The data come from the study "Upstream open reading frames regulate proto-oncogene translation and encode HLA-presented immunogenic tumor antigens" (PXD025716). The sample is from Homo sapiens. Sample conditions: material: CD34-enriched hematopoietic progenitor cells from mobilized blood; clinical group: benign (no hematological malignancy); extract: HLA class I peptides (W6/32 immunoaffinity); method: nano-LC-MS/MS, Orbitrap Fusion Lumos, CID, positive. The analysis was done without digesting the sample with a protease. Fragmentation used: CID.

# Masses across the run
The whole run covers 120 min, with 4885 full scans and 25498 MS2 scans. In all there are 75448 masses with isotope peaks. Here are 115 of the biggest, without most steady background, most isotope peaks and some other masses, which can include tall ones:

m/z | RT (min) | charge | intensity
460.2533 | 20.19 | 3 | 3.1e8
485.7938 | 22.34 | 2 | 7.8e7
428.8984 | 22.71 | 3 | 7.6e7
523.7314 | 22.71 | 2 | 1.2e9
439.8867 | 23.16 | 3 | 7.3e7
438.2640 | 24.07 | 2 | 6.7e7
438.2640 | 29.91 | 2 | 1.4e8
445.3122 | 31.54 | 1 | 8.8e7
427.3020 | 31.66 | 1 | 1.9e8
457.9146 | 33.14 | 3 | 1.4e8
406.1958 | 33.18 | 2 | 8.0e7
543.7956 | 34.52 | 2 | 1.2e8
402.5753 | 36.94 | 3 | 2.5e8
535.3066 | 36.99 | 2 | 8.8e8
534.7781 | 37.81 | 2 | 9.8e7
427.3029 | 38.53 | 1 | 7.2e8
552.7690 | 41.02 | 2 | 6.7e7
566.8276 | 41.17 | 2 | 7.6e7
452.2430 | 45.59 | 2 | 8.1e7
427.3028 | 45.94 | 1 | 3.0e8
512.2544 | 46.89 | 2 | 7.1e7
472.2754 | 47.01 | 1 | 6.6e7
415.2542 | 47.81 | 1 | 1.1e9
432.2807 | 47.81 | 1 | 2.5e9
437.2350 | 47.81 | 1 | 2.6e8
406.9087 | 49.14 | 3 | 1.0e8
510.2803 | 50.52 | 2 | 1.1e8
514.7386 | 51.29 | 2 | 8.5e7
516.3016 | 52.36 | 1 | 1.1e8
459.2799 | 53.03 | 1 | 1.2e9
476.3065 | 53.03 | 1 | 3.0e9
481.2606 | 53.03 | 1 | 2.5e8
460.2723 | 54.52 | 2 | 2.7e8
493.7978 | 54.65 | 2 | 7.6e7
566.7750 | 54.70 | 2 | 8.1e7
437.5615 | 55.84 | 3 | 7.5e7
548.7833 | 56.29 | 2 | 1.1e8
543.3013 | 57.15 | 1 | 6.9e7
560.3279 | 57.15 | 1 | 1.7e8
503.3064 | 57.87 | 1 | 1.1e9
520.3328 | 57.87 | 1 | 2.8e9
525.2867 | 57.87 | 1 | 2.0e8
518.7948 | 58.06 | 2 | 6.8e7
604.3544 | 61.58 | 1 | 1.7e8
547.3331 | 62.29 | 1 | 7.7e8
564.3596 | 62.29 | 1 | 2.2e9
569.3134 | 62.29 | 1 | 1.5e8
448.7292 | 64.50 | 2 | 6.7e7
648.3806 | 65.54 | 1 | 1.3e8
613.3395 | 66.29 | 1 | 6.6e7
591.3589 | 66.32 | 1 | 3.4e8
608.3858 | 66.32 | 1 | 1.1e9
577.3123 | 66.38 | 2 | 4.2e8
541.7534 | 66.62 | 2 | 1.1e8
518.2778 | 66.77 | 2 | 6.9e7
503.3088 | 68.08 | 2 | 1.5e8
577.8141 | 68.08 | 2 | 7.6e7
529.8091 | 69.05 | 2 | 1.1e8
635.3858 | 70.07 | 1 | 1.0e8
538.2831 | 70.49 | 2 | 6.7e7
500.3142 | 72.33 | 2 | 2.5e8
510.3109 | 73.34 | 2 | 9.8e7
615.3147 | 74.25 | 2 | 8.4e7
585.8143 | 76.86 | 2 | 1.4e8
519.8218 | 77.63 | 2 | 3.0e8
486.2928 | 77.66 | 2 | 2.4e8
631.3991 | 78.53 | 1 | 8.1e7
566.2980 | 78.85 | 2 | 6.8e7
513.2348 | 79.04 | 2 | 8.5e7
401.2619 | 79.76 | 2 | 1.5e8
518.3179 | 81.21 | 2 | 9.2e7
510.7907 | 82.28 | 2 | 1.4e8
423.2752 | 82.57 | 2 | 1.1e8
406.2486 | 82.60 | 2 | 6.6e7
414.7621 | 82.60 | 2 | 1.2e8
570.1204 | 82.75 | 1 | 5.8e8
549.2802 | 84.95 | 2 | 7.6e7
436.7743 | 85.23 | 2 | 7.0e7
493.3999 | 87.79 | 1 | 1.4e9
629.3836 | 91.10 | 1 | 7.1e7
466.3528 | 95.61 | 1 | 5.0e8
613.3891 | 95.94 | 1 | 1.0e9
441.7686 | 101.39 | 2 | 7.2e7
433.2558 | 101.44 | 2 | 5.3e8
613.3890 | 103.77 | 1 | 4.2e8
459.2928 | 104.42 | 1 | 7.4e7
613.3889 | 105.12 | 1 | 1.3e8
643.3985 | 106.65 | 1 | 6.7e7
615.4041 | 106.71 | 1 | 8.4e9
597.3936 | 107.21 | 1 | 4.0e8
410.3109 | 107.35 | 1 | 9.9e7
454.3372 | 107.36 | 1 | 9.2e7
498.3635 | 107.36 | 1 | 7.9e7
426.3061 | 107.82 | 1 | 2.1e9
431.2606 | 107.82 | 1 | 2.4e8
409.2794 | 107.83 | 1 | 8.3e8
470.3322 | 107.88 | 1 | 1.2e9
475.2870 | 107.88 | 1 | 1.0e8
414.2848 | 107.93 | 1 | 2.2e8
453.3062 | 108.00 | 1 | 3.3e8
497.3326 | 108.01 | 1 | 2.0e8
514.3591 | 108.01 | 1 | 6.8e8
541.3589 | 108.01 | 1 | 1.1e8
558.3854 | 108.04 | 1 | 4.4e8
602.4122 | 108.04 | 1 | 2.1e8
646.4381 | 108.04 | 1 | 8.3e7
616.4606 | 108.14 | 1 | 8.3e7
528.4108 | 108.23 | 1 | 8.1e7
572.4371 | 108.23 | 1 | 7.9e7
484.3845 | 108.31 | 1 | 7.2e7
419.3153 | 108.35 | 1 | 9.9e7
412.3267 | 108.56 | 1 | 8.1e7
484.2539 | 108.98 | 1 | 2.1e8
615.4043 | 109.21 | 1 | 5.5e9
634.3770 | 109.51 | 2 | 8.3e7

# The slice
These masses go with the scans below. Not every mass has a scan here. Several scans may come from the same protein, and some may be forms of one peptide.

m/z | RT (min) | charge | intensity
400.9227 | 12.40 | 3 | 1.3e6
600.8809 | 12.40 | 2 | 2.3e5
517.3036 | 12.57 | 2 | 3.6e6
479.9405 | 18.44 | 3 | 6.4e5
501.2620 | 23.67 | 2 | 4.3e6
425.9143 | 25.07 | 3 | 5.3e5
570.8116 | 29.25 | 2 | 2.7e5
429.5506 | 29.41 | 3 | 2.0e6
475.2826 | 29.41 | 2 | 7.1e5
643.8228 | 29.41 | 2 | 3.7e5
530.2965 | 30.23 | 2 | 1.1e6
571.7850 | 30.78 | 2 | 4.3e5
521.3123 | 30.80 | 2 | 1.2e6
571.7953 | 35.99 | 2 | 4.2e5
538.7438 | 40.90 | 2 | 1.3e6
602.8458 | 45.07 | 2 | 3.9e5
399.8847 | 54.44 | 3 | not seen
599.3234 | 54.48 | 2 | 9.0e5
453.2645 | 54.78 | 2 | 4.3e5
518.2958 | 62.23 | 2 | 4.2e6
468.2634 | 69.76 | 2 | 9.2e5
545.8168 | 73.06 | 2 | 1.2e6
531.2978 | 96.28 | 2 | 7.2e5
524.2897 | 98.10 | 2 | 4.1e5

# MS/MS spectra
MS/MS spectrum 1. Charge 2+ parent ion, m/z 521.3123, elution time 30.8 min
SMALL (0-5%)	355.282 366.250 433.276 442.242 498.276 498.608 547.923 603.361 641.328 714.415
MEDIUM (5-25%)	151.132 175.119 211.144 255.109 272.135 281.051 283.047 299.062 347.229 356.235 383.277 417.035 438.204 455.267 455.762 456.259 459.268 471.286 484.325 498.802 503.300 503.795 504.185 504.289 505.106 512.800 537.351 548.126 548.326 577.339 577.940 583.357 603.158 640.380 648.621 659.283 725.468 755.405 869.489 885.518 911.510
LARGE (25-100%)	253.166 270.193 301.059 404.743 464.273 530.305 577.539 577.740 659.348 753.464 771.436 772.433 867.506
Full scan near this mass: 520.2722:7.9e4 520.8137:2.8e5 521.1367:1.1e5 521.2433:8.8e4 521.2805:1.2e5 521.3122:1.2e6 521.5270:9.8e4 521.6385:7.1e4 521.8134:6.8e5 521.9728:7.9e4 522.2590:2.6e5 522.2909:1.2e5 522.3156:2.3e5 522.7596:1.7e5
Putative IDs:
* LRLEAGLNR: almost certain
Annotated peaks:
175.119	y1
253.166	b2-NH3
270.193	b2
272.135	y2-NH3
355.282	a3
366.250	b3-NH3
383.277	b3
442.242	y4-NH3
455.762	y8-H2O^2+
456.259	y8-NH3^2+
459.268	y4
512.800	parent-NH3^2+
530.305	y5
583.357	b5
640.380	b6
659.348	y6
725.468	a7
753.464	b7
755.405	y7-NH3
772.433	y7
867.506	b8
911.510	y8-NH3

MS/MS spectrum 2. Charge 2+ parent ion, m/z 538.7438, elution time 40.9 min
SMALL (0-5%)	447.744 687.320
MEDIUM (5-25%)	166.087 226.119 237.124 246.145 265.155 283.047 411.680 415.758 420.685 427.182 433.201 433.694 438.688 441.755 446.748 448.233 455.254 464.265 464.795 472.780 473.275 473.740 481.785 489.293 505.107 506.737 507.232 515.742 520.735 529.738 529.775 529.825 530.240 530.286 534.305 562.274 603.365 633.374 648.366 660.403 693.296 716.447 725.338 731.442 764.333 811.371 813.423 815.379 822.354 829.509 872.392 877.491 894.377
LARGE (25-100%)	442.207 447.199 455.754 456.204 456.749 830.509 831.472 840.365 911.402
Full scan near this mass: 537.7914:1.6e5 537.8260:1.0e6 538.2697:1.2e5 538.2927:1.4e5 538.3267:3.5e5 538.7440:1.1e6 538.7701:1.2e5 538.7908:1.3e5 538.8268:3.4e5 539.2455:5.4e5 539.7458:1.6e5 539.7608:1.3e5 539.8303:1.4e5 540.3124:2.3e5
Putative IDs:
* FGSRNYDAF: almost certain
Annotated peaks:
166.087	y1
237.124	y2
411.680	b7-H2O^2+
420.685	b7^2+
447.199	b8-H2O^2+
448.233	b4
456.204	b8^2+
529.738	parent-H2O^2+
562.274	b5
725.338	b6
822.354	b7-H2O
840.365	b7
872.392	y7
894.377	b8-NH3
911.402	b8

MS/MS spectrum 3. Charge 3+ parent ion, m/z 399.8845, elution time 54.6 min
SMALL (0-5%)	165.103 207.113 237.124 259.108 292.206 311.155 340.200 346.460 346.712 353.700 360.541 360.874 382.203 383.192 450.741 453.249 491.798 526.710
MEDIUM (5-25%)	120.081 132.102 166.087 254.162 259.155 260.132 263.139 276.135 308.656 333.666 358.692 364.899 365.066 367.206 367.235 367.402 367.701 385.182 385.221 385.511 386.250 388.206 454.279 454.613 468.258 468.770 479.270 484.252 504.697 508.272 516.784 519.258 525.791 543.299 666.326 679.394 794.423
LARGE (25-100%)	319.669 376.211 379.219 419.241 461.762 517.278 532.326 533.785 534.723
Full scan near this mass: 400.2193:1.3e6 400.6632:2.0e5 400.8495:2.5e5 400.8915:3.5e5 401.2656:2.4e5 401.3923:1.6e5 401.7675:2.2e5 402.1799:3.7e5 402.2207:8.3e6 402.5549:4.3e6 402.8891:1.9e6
Putative IDs:
* FQKDFLRPF: almost certain
Annotated peaks:
120.081	imm F
166.087	y1
254.162	int RP
259.108	b2-NH3
260.132	b4^2+
263.139	y2
276.135	b2
333.666	b5^2+
340.200	y5^2+
419.241	y3
453.249	y7-NH3^2+
461.762	y7^2+
468.258	b7^2+
508.272	b8-NH3^2+
516.784	b8^2+
517.278	y8-NH3^2+
519.258	b4
525.791	y8^2+
532.326	y4
666.326	b5
679.394	y5
794.423	y6

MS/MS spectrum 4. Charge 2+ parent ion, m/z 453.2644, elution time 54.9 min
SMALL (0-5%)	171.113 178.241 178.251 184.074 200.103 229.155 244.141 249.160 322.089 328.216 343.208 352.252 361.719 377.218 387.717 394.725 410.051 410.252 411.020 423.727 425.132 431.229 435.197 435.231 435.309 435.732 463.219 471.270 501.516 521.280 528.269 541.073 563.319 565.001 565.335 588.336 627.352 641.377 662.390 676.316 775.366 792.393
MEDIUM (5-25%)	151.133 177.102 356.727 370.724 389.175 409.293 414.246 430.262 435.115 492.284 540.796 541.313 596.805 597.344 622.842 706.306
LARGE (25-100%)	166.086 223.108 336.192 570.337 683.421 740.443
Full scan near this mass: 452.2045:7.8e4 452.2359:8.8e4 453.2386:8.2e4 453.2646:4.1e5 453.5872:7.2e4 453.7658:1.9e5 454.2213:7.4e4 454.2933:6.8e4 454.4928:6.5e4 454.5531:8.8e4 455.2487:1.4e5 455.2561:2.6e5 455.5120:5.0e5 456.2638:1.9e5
Putative IDs:
* SRVAGVLGF: almost certain
Annotated peaks:
166.086	y1
171.113	int VA
223.108	y2
244.141	b2
336.192	y3
343.208	b3
361.719	b8-H2O^2+
370.724	b8^2+
414.246	b4
471.270	b5
492.284	y5
563.319	y6
570.337	b6
662.390	y7
683.421	b7
740.443	b8

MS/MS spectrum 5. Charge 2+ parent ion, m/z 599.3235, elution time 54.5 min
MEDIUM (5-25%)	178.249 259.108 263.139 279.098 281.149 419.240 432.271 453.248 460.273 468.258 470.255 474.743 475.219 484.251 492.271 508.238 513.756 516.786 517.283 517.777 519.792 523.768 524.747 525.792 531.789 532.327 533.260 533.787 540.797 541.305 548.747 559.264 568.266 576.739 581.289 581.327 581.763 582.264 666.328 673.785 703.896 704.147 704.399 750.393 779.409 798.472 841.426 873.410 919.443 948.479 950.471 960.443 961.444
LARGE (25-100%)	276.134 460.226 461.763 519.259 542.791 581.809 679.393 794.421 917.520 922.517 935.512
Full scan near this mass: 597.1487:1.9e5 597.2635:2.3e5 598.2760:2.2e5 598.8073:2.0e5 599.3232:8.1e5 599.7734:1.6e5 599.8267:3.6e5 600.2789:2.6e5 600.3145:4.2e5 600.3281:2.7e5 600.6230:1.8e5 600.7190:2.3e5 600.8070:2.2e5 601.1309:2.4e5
The same neutral mass as scan 3, at another charge and at about the same time. Recurring here: scan 3's b8^2+, y2, y3, y4, y5, y6, y7^2+ and y8^2+.
Putative IDs:
* FQKDFLRPF: almost certain
Annotated peaks:
259.108	b2-NH3
263.139	y2
276.134	b2
419.240	y3
453.248	y7-NH3^2+
461.763	y7^2+
468.258	b7^2+
516.786	b8^2+
517.283	y8-NH3^2+
519.259	b4
525.792	y8^2+
532.327	y4
666.328	b5
679.393	y5
779.409	b6
794.421	y6
922.517	y7
935.512	b7

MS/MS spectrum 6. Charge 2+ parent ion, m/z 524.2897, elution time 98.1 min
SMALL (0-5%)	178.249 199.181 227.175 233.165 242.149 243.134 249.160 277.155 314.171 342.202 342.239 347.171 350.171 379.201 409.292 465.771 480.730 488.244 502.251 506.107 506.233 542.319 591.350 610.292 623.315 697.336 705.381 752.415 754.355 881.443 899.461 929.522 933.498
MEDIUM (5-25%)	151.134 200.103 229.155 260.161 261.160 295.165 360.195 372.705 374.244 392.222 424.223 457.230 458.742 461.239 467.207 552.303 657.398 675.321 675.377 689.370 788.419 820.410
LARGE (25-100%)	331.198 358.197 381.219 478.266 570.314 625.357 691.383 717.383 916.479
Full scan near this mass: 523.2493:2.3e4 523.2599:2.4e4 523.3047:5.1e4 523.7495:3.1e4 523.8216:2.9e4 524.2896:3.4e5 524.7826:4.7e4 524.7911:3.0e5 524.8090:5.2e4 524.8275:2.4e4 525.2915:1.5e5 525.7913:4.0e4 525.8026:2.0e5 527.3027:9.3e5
Putative IDs:
* LLDDIFAQL: almost certain
Annotated peaks:
199.181	a2
200.103	int AQ
227.175	b2
233.165	int IF-CO
242.149	y2-H2O
243.134	y2-NH3
260.161	y2
261.160	int IF
314.171	y3-NH3
331.198	y3
342.202	b3
347.171	int FAQ
457.230	b4
461.239	y4-NH3
478.266	y4
542.319	a5
552.303	b5-H2O
570.314	b5
591.350	y5
717.383	b6
788.419	b7
916.479	b8
Further peaks fit a co-eluting peptide: YLFPGIPEL, charge 2, m/z 524.79; its peaks: b2 277.155, y3 358.197, b3 424.223, y6 625.357, b6 691.383

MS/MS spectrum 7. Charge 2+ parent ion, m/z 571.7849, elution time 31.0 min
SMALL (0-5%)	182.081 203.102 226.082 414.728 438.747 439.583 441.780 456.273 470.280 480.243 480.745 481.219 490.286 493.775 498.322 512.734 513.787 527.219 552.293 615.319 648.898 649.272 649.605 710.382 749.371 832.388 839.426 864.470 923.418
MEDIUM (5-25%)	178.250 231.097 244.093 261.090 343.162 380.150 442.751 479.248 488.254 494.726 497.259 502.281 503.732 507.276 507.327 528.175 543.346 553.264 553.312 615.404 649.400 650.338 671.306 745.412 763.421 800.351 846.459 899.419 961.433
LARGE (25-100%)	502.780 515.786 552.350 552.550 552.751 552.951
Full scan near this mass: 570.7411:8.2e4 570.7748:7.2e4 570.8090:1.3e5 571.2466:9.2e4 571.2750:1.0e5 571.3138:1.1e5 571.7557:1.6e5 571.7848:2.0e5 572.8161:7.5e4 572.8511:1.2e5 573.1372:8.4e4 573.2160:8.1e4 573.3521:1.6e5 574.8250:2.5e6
Putative IDs:
* ERHNLITEM: highly likely
Annotated peaks:
261.090	y2-H2O
380.150	y3
488.254	b8-H2O^2+
497.259	b8^2+
650.338	b5
745.412	b6-H2O
763.421	b6
846.459	b7-H2O
864.470	b7
Further peaks fit a co-eluting peptide: NEVEKTMEY, charge 2, m/z 571.76; its peaks: y1 182.081, b2 244.093, b3 343.162, y5 671.306, y6 800.351, b7 832.388, y7 899.419, b8 961.433

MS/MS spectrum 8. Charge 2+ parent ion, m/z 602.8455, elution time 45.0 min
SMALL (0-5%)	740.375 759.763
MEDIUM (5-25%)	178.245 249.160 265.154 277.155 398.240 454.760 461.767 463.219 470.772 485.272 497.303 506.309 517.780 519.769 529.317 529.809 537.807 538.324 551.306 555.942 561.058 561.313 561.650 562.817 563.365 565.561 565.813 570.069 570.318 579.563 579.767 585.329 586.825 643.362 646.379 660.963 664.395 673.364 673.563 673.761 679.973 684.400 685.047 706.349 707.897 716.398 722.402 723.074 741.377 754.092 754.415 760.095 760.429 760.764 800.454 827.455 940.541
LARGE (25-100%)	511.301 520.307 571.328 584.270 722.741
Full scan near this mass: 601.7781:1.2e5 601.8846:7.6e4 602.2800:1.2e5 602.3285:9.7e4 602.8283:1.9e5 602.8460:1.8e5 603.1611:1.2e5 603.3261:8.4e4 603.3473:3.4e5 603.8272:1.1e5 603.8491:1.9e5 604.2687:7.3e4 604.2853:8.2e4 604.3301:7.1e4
Putative IDs:
* ERHKLYLVF: almost certain
Annotated peaks:
265.154	y2
461.767	b7-H2O^2+
470.772	b7^2+
511.301	b8-H2O^2+
520.307	b8^2+
529.809	y8-NH3^2+
538.324	y8^2+
551.306	b4
646.379	b5-H2O
664.395	b5
827.455	b6
940.541	b7

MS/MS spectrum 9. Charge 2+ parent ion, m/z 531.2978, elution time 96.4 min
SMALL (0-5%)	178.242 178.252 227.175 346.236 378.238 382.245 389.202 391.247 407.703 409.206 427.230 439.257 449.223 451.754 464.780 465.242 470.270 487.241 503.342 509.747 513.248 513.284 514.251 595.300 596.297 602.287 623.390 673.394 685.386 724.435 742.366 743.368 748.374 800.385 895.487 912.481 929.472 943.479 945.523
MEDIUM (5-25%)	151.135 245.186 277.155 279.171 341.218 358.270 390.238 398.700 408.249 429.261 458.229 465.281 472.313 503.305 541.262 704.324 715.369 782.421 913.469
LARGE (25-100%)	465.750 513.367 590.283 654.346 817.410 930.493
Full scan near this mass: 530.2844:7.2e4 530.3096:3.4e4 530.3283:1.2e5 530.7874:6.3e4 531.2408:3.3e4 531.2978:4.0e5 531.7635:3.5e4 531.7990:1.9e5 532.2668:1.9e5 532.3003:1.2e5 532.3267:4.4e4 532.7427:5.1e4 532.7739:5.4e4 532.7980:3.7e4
Putative IDs:
* FLDDVNLIL: more likely than not
* FDVIDNLII: less likely
Annotated peaks, taking the likeliest candidate:
227.175	y2-H2O
245.186	y2
341.218	int NLI
358.270	y3
472.313	y4
590.283	b5
704.324	b6
800.385	b7-NH3
817.410	b7
912.481	b8-H2O
913.469	b8-NH3
930.493	b8

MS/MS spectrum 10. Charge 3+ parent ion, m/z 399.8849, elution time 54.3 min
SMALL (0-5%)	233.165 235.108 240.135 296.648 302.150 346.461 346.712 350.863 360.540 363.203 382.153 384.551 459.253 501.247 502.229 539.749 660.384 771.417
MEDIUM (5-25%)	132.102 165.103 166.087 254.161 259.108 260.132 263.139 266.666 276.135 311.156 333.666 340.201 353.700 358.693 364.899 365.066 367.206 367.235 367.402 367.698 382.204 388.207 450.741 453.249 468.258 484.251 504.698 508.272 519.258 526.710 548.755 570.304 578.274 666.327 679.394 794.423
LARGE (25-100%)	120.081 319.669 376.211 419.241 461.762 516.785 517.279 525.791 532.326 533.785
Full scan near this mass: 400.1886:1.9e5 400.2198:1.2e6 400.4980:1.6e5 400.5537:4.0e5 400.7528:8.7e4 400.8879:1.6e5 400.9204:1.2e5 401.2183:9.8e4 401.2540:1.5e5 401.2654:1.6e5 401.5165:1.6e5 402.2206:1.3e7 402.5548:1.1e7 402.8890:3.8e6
The same neutral mass as scan 5, at another charge and at about the same time. The peaks in common include scan 5's b8^2+, y2, y3, y4, y5, y6, y7^2+ and y8^2+.
Putative IDs:
* FQKDFLRPF: almost certain
Annotated peaks:
120.081	imm F
166.087	y1
254.161	int RP
259.108	b2-NH3
260.132	b4^2+
263.139	y2
266.666	y4^2+
276.135	b2
333.666	b5^2+
340.201	y5^2+
350.863	y8^3+
419.241	y3
453.249	y7-NH3^2+
459.253	b7-H2O^2+
461.762	y7^2+
468.258	b7^2+
501.247	b4-H2O
502.229	b4-NH3
508.272	b8-NH3^2+
516.785	b8^2+
517.279	y8-NH3^2+
519.258	b4
525.791	y8^2+
532.326	y4
666.327	b5
679.394	y5
794.423	y6

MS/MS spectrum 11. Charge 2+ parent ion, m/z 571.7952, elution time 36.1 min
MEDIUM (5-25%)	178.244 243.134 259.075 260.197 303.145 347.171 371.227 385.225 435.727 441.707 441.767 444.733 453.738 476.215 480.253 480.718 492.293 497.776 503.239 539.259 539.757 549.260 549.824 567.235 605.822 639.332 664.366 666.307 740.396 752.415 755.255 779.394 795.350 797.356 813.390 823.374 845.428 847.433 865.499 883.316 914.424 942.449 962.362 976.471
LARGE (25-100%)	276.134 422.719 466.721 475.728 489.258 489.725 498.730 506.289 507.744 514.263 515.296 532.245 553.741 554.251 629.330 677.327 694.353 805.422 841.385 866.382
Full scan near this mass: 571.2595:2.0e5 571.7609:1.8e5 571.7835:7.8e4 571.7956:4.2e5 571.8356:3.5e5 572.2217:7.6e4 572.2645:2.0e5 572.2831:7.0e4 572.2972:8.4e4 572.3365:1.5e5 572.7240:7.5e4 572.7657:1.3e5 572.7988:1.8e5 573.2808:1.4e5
Putative IDs:
* REIDYKTAF: almost certain
Annotated peaks:
444.733	b7-H2O^2+
453.738	b7^2+
480.253	b8-H2O^2+
489.258	b8^2+
514.263	b4
629.330	y5
677.327	b5
805.422	b6
Further peaks fit a co-eluting peptide: FQAEVNRMM[Oxidation], charge 2, m/z 571.26; its peaks: b2 276.134, b3 347.171, b4 476.215, y4 567.235, y5 666.307, y6 795.350, b7 845.428, y7 866.382, b8 976.471

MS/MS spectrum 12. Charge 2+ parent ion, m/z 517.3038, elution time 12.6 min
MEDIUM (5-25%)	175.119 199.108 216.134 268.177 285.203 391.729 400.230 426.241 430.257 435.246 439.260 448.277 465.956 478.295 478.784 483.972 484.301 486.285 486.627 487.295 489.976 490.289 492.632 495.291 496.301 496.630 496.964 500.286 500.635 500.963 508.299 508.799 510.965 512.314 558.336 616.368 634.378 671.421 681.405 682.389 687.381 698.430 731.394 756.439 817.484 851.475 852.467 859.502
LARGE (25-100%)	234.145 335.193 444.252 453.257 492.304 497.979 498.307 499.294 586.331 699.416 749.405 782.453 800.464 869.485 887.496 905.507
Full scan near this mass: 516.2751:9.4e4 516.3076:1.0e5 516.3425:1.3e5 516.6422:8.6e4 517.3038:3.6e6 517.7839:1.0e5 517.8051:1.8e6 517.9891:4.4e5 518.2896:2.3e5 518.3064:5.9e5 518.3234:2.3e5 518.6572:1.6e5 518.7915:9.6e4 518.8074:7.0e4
Putative IDs:
* KRDSVLTSK: almost certain
Annotated peaks:
216.134	y2-H2O
234.145	y2
268.177	b2-NH3
285.203	b2
335.193	y3
391.729	b7-H2O^2+
400.230	b3
435.246	b8-H2O^2+
444.252	b8^2+
448.277	y4
453.257	y8^2+
508.299	parent-H2O^2+
558.336	a5
586.331	b5
616.368	y6-H2O
634.378	y6
671.421	a6
681.405	b6-H2O
682.389	b6-NH3
699.416	b6
731.394	y7-H2O
749.405	y7
782.453	b7-H2O
800.464	b7
859.502	a8
869.485	b8-H2O
887.496	b8
905.507	y8

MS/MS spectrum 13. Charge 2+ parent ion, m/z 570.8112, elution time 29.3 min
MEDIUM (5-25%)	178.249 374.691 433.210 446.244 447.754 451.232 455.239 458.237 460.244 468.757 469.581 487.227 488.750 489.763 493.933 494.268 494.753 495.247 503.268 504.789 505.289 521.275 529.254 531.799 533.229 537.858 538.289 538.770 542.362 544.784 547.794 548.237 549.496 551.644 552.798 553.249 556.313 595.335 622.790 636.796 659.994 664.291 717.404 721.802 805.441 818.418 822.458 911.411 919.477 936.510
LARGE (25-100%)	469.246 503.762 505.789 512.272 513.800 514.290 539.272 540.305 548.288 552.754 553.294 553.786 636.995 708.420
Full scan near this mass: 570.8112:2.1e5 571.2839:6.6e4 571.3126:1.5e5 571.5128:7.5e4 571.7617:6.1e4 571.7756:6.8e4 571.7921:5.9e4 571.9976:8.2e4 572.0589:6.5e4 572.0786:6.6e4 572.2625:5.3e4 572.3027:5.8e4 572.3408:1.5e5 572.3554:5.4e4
Putative IDs:
* KRFYLNNSV: almost certain
Annotated peaks:
433.210	y4
460.244	b7-NH3^2+
468.757	b7^2+
503.268	b8-H2O^2+
503.762	b8-NH3^2+
512.272	b8^2+
595.335	b4
708.420	b5
805.441	b6-NH3
822.458	b6
919.477	b7-NH3
936.510	b7

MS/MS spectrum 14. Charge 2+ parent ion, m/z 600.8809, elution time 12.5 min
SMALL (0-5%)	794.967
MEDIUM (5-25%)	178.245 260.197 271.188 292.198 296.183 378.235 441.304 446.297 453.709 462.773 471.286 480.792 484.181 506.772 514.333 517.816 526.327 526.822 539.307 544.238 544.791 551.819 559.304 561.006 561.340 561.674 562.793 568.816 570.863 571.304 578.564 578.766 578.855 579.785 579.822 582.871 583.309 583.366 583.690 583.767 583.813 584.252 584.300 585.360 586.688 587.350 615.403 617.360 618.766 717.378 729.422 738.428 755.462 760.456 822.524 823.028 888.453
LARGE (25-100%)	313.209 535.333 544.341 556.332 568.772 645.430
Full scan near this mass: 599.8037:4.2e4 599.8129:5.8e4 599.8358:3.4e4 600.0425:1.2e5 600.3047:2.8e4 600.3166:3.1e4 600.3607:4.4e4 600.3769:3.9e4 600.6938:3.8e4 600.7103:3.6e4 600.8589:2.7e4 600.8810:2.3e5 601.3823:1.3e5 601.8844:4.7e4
Putative IDs:
* RRKDAKSVKI: almost certain
Annotated peaks:
260.197	y2
296.183	b2-NH3
313.209	b2
378.235	b6^2+
441.304	b3
446.297	y4
462.773	b8-NH3^2+
471.286	b8^2+
526.327	b9-H2O^2+
526.822	b9-NH3^2+
535.333	b9^2+
539.307	b4-NH3
556.332	b4
645.430	y6
755.462	b6
760.456	y7

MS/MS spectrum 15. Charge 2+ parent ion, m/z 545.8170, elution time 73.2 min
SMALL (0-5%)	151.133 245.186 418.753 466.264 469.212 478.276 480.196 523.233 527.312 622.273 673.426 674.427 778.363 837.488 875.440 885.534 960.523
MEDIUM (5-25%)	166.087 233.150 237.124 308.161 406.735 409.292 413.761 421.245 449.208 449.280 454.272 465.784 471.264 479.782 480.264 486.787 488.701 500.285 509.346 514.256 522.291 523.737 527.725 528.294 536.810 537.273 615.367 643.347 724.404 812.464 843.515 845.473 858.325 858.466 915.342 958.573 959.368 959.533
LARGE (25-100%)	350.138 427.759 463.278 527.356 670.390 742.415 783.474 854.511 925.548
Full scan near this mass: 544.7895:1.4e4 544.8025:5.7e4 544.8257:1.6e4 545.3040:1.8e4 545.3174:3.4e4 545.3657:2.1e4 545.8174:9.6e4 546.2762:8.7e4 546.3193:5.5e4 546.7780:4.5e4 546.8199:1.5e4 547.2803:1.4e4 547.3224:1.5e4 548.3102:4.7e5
Putative IDs:
* TRIEGLLAAF: almost certain
Annotated peaks:
166.087	y1
237.124	y2
308.161	y3
418.753	b8-H2O^2+
421.245	y4
427.759	b8^2+
454.272	b9-H2O^2+
463.278	b9^2+
500.285	b4
536.810	parent-H2O^2+
670.390	b6
783.474	b7
837.488	b8-NH3
854.511	b8
925.548	b9

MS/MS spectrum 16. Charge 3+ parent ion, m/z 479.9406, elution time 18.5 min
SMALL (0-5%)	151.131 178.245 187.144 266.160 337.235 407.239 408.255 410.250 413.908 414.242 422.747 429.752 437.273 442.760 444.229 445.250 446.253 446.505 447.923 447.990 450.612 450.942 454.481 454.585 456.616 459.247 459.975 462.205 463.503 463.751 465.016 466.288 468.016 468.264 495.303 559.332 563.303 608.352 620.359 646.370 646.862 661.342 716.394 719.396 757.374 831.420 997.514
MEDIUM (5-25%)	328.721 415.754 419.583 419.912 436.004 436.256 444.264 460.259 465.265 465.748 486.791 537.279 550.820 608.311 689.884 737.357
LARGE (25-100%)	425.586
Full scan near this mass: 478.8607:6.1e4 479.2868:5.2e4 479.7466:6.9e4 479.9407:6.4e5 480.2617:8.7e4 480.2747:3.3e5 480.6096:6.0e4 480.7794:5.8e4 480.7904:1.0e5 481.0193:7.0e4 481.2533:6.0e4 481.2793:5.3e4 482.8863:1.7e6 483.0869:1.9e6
Putative IDs:
* RRKFIEAAQRY: almost certain
Annotated peaks:
407.239	b6-NH3^2+
415.754	b6^2+
442.760	b7-NH3^2+
486.791	b8^2+
537.279	y4
550.820	b9^2+
563.303	y9^2+
608.311	y5
620.359	b10-NH3^2+
737.357	y6
997.514	y8

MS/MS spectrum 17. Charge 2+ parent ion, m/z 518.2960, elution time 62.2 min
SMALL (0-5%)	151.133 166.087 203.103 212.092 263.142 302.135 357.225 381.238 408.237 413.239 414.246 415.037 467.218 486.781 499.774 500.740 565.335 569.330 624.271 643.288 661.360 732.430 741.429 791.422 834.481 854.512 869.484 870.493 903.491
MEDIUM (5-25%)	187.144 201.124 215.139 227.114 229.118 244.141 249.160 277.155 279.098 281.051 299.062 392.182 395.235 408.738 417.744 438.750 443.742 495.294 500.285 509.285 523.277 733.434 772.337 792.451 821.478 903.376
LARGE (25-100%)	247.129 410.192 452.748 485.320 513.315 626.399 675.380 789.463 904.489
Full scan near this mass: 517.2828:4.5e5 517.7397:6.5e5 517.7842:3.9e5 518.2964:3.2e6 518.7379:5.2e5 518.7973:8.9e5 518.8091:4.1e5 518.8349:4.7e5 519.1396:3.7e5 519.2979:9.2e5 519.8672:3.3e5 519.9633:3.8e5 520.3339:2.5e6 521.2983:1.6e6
Putative IDs:
* SRLGVLYDL: almost certain
Annotated peaks:
227.114	b2-NH3
229.118	y2-H2O
244.141	b2
247.129	y2
249.160	int LY-CO
277.155	int LY
279.098	int YD
357.225	b3
392.182	y3-H2O
395.235	b7^2+
410.192	y3
414.246	b4
443.742	b8-H2O^2+
452.748	b8^2+
485.320	a5
509.285	parent-H2O^2+
513.315	b5
523.277	y4
626.399	b6
661.360	y6-H2O
789.463	b7
792.451	y7
904.489	b8

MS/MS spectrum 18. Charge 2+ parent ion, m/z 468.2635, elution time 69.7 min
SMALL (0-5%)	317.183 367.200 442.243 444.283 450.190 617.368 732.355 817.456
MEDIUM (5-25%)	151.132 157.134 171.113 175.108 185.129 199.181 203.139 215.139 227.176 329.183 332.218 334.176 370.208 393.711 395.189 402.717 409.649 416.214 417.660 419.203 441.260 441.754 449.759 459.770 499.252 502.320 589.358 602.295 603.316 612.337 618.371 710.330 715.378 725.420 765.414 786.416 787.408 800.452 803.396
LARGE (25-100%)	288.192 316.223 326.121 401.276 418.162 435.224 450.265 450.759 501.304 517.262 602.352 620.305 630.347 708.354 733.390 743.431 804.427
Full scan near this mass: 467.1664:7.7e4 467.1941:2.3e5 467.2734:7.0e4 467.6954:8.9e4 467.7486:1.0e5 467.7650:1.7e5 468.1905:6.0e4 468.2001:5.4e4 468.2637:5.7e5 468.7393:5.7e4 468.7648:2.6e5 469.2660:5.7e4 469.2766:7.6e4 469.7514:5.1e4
Putative IDs:
* GLYTGQLAL: almost certain
Annotated peaks:
171.113	b2
185.129	y2-H2O
203.139	y2
316.223	y3
334.176	b3
370.208	int GQLA
435.224	b4
444.283	y4
501.304	y5
602.295	b6-H2O
602.352	y6
620.305	b6
715.378	b7-H2O
733.390	b7
765.414	y7
786.416	b8-H2O
804.427	b8

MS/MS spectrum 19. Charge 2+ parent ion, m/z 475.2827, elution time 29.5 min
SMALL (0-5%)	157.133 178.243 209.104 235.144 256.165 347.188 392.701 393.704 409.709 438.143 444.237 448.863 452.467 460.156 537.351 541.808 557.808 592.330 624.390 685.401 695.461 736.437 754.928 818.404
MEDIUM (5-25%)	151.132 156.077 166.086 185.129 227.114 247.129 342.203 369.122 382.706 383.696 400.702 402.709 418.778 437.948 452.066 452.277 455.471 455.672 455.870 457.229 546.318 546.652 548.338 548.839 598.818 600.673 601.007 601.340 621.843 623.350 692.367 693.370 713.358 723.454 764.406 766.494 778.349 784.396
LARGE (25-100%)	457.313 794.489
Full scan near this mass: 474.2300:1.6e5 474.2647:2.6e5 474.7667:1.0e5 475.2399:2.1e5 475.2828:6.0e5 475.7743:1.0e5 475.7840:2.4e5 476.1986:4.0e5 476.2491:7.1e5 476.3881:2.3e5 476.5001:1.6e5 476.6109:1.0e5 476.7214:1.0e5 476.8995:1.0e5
Putative IDs:
* GRLPLSVAH: almost certain
Annotated peaks:
156.077	y1
209.104	y2-H2O
227.114	y2
537.351	b5
623.350	y6
624.390	b6
695.461	a7
723.454	b7
736.437	y7
766.494	a8
794.489	b8

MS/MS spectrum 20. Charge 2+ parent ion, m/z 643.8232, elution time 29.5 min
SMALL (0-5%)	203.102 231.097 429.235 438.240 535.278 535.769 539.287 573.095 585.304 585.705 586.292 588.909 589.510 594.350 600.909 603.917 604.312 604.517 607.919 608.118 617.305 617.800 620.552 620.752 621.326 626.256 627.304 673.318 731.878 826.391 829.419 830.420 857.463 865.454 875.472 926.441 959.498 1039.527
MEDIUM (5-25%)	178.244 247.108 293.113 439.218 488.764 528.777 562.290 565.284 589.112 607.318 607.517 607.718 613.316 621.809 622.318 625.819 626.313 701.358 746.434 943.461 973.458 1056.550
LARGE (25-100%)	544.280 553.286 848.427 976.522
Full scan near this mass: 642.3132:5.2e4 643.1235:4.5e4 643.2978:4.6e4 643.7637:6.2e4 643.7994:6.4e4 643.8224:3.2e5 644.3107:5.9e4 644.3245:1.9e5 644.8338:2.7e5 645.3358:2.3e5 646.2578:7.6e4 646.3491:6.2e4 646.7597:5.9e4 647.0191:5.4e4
Putative IDs:
* TEINRSFKEY: almost certain
Annotated peaks:
203.102	a2
231.097	b2
293.113	y2-H2O
439.218	y3
488.764	b8^2+
528.777	y8^2+
544.280	b9-H2O^2+
553.286	b9^2+
586.292	y4
673.318	y5
701.358	b6
829.419	y6
830.420	b7-H2O
848.427	b7
926.441	y7-NH3
943.461	y7
959.498	b8-NH3
976.522	b8
1039.527	y8-NH3
1056.550	y8

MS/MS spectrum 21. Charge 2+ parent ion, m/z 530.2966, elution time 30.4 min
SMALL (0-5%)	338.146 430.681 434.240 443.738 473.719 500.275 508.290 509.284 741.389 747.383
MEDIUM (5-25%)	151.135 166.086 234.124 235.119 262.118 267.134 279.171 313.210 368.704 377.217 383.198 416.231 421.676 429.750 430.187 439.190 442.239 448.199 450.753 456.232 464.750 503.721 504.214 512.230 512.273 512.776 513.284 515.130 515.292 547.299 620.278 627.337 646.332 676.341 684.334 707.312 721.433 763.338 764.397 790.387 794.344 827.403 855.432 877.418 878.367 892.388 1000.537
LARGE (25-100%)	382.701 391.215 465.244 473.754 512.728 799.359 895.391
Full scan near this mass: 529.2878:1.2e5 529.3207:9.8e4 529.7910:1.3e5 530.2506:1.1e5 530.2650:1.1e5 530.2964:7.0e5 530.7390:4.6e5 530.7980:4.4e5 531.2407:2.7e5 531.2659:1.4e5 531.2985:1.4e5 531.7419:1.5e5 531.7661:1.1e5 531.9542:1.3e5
Putative IDs:
* RRFSPHFL: almost certain
Annotated peaks:
279.171	y2
313.210	b2
382.701	b6-NH3^2+
391.215	b6^2+
416.231	y3
456.232	b7-NH3^2+
464.750	b7^2+
513.284	y4
627.337	b5-NH3
747.383	y6
764.397	b6-NH3
Further peaks fit a co-eluting peptide: NFDRSSSTF, charge 2, m/z 530.74; its peaks: y1 166.086, b2 262.118, y2 267.134, b5 620.278, y6 684.334, b6 707.312, b7 794.344, y7 799.359, b8 895.391

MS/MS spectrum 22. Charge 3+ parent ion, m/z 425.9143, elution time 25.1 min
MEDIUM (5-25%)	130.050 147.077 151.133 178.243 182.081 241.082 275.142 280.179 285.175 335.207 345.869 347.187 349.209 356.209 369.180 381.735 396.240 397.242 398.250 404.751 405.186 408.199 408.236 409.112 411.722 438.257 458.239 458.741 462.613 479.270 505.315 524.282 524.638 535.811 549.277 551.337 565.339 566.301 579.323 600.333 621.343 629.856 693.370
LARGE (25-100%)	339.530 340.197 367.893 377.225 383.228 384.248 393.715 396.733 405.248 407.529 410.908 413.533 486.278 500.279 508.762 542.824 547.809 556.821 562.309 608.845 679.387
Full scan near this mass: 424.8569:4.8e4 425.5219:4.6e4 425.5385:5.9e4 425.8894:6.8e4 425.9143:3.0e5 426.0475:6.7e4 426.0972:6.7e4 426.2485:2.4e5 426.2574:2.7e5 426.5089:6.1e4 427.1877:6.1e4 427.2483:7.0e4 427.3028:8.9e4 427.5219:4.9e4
Putative IDs:
* RRAALERYLQ: highly likely
Annotated peaks:
130.050	y1-NH3
147.077	y1
340.197	b6-H2O^2+
349.209	b6^2+
384.248	b3
438.257	b4-NH3
500.279	b8-NH3^2+
551.337	b5-NH3
556.821	b9-NH3^2+
562.309	y4-NH3
565.339	b9^2+
579.323	y4
679.387	b6-H2O

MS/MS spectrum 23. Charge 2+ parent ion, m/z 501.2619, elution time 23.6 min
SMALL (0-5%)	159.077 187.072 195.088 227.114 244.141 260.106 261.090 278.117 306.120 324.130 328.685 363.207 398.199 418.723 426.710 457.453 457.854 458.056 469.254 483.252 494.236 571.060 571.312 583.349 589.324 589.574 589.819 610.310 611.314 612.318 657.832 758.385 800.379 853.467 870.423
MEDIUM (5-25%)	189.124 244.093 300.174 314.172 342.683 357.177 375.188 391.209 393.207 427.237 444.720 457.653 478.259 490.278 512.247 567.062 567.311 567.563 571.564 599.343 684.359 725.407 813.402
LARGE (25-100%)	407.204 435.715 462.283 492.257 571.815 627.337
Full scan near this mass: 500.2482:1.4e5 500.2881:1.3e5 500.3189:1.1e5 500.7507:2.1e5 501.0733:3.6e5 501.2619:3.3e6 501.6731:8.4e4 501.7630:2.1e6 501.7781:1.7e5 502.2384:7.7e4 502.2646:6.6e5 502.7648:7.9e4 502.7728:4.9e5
Putative IDs:
* SRFVHGEGL: almost certain
Annotated peaks:
159.077	int GE-CO
187.072	int GE
189.124	y2
195.088	int HG
227.114	b2-NH3
244.093	int GEG
244.141	b2
306.120	int HGE-H2O
314.172	b5^2+
324.130	int HGE
342.683	b6^2+
357.177	y4-H2O
375.188	y4
391.209	b3
398.199	b7-H2O^2+
407.204	b7^2+
426.710	b8-H2O^2+
435.715	b8^2+
462.283	a4
490.278	b4
492.257	parent-H2O^2+
494.236	y5-H2O
512.247	y5
599.343	a5
610.310	b5-NH3
611.314	y6
627.337	b5
684.359	b6
758.385	y7
813.402	b7
870.423	b8

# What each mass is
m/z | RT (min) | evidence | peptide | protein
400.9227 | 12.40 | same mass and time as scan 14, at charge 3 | RRKDAKSVKI | RPL38
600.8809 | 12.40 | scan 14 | RRKDAKSVKI | RPL38
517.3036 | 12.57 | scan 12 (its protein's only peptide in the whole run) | KRDSVLTSK | DNAJC8 (rests on one peptide)
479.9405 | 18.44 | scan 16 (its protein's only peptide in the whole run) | RRKFIEAAQRY | COPS4 (rests on one peptide)
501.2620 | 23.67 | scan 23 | SRFVHGEGL | TSPO
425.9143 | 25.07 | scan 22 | RRAALERYLQ | SNX1 (or a close relative)
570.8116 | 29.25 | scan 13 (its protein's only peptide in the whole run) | KRFYLNNSV | CCNH (rests on one peptide)
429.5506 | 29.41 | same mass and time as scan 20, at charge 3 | TEINRSFKEY | RIPOR2
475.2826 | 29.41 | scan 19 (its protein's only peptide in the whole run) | GRLPLSVAH | CAMTA2 (rests on one peptide)
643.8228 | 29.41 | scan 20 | TEINRSFKEY | RIPOR2
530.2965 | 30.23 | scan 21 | RRFSPHFL | SSR2
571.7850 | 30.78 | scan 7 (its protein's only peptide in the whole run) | ERHNLITEM | SF1 (rests on one peptide)
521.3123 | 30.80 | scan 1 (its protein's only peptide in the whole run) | LRLEAGLNR | GNG5 (rests on one peptide)
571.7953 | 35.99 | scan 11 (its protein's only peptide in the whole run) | REIDYKTAF | INTS8 (rests on one peptide)
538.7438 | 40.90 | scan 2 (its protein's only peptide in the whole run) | FGSRNYDAF | ZNF326 (rests on one peptide)
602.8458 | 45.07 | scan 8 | ERHKLYLVF | NUP107
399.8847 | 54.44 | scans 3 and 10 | FQKDFLRPF | ARFGEF1 (or a close relative)
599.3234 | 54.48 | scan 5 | FQKDFLRPF | ARFGEF1 (or a close relative)
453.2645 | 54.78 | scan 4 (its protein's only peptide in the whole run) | SRVAGVLGF | SCYL1 (rests on one peptide)
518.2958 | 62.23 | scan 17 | SRLGVLYDL | RIPOR2
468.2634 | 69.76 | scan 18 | GLYTGQLAL | TSPO
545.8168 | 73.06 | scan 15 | TRIEGLLAAF | ARCN1
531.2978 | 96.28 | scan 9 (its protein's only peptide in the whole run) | FLDDVNLIL (uncertain) | TAF1L (or a close relative), if the peptide is right (rests on one peptide)
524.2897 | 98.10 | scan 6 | LLDDIFAQL | ARFGEF1

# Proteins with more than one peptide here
- Scans 3, 5, 6 and 10: 2 peptides of Brefeldin A-inhibited guanine nucleotide-exchange protein 1 (ARFGEF1, Q9Y6D6). These scans cover residues 1232-1240 and 1477-1485 of its 1849 residues. 1 of the peptides could also come from a close relative.
- Scans 17 and 20: 2 peptides of Rho family-interacting cell polarization regulator 2 (RIPOR2, Q9Y4F9). These scans cover residues 110-118 and 177-186 of its 1068 residues.
- Scans 18 and 23: 2 peptides of Translocator protein (TSPO, P30536). These scans cover residues 23-31 and 83-91 of its 169 residues.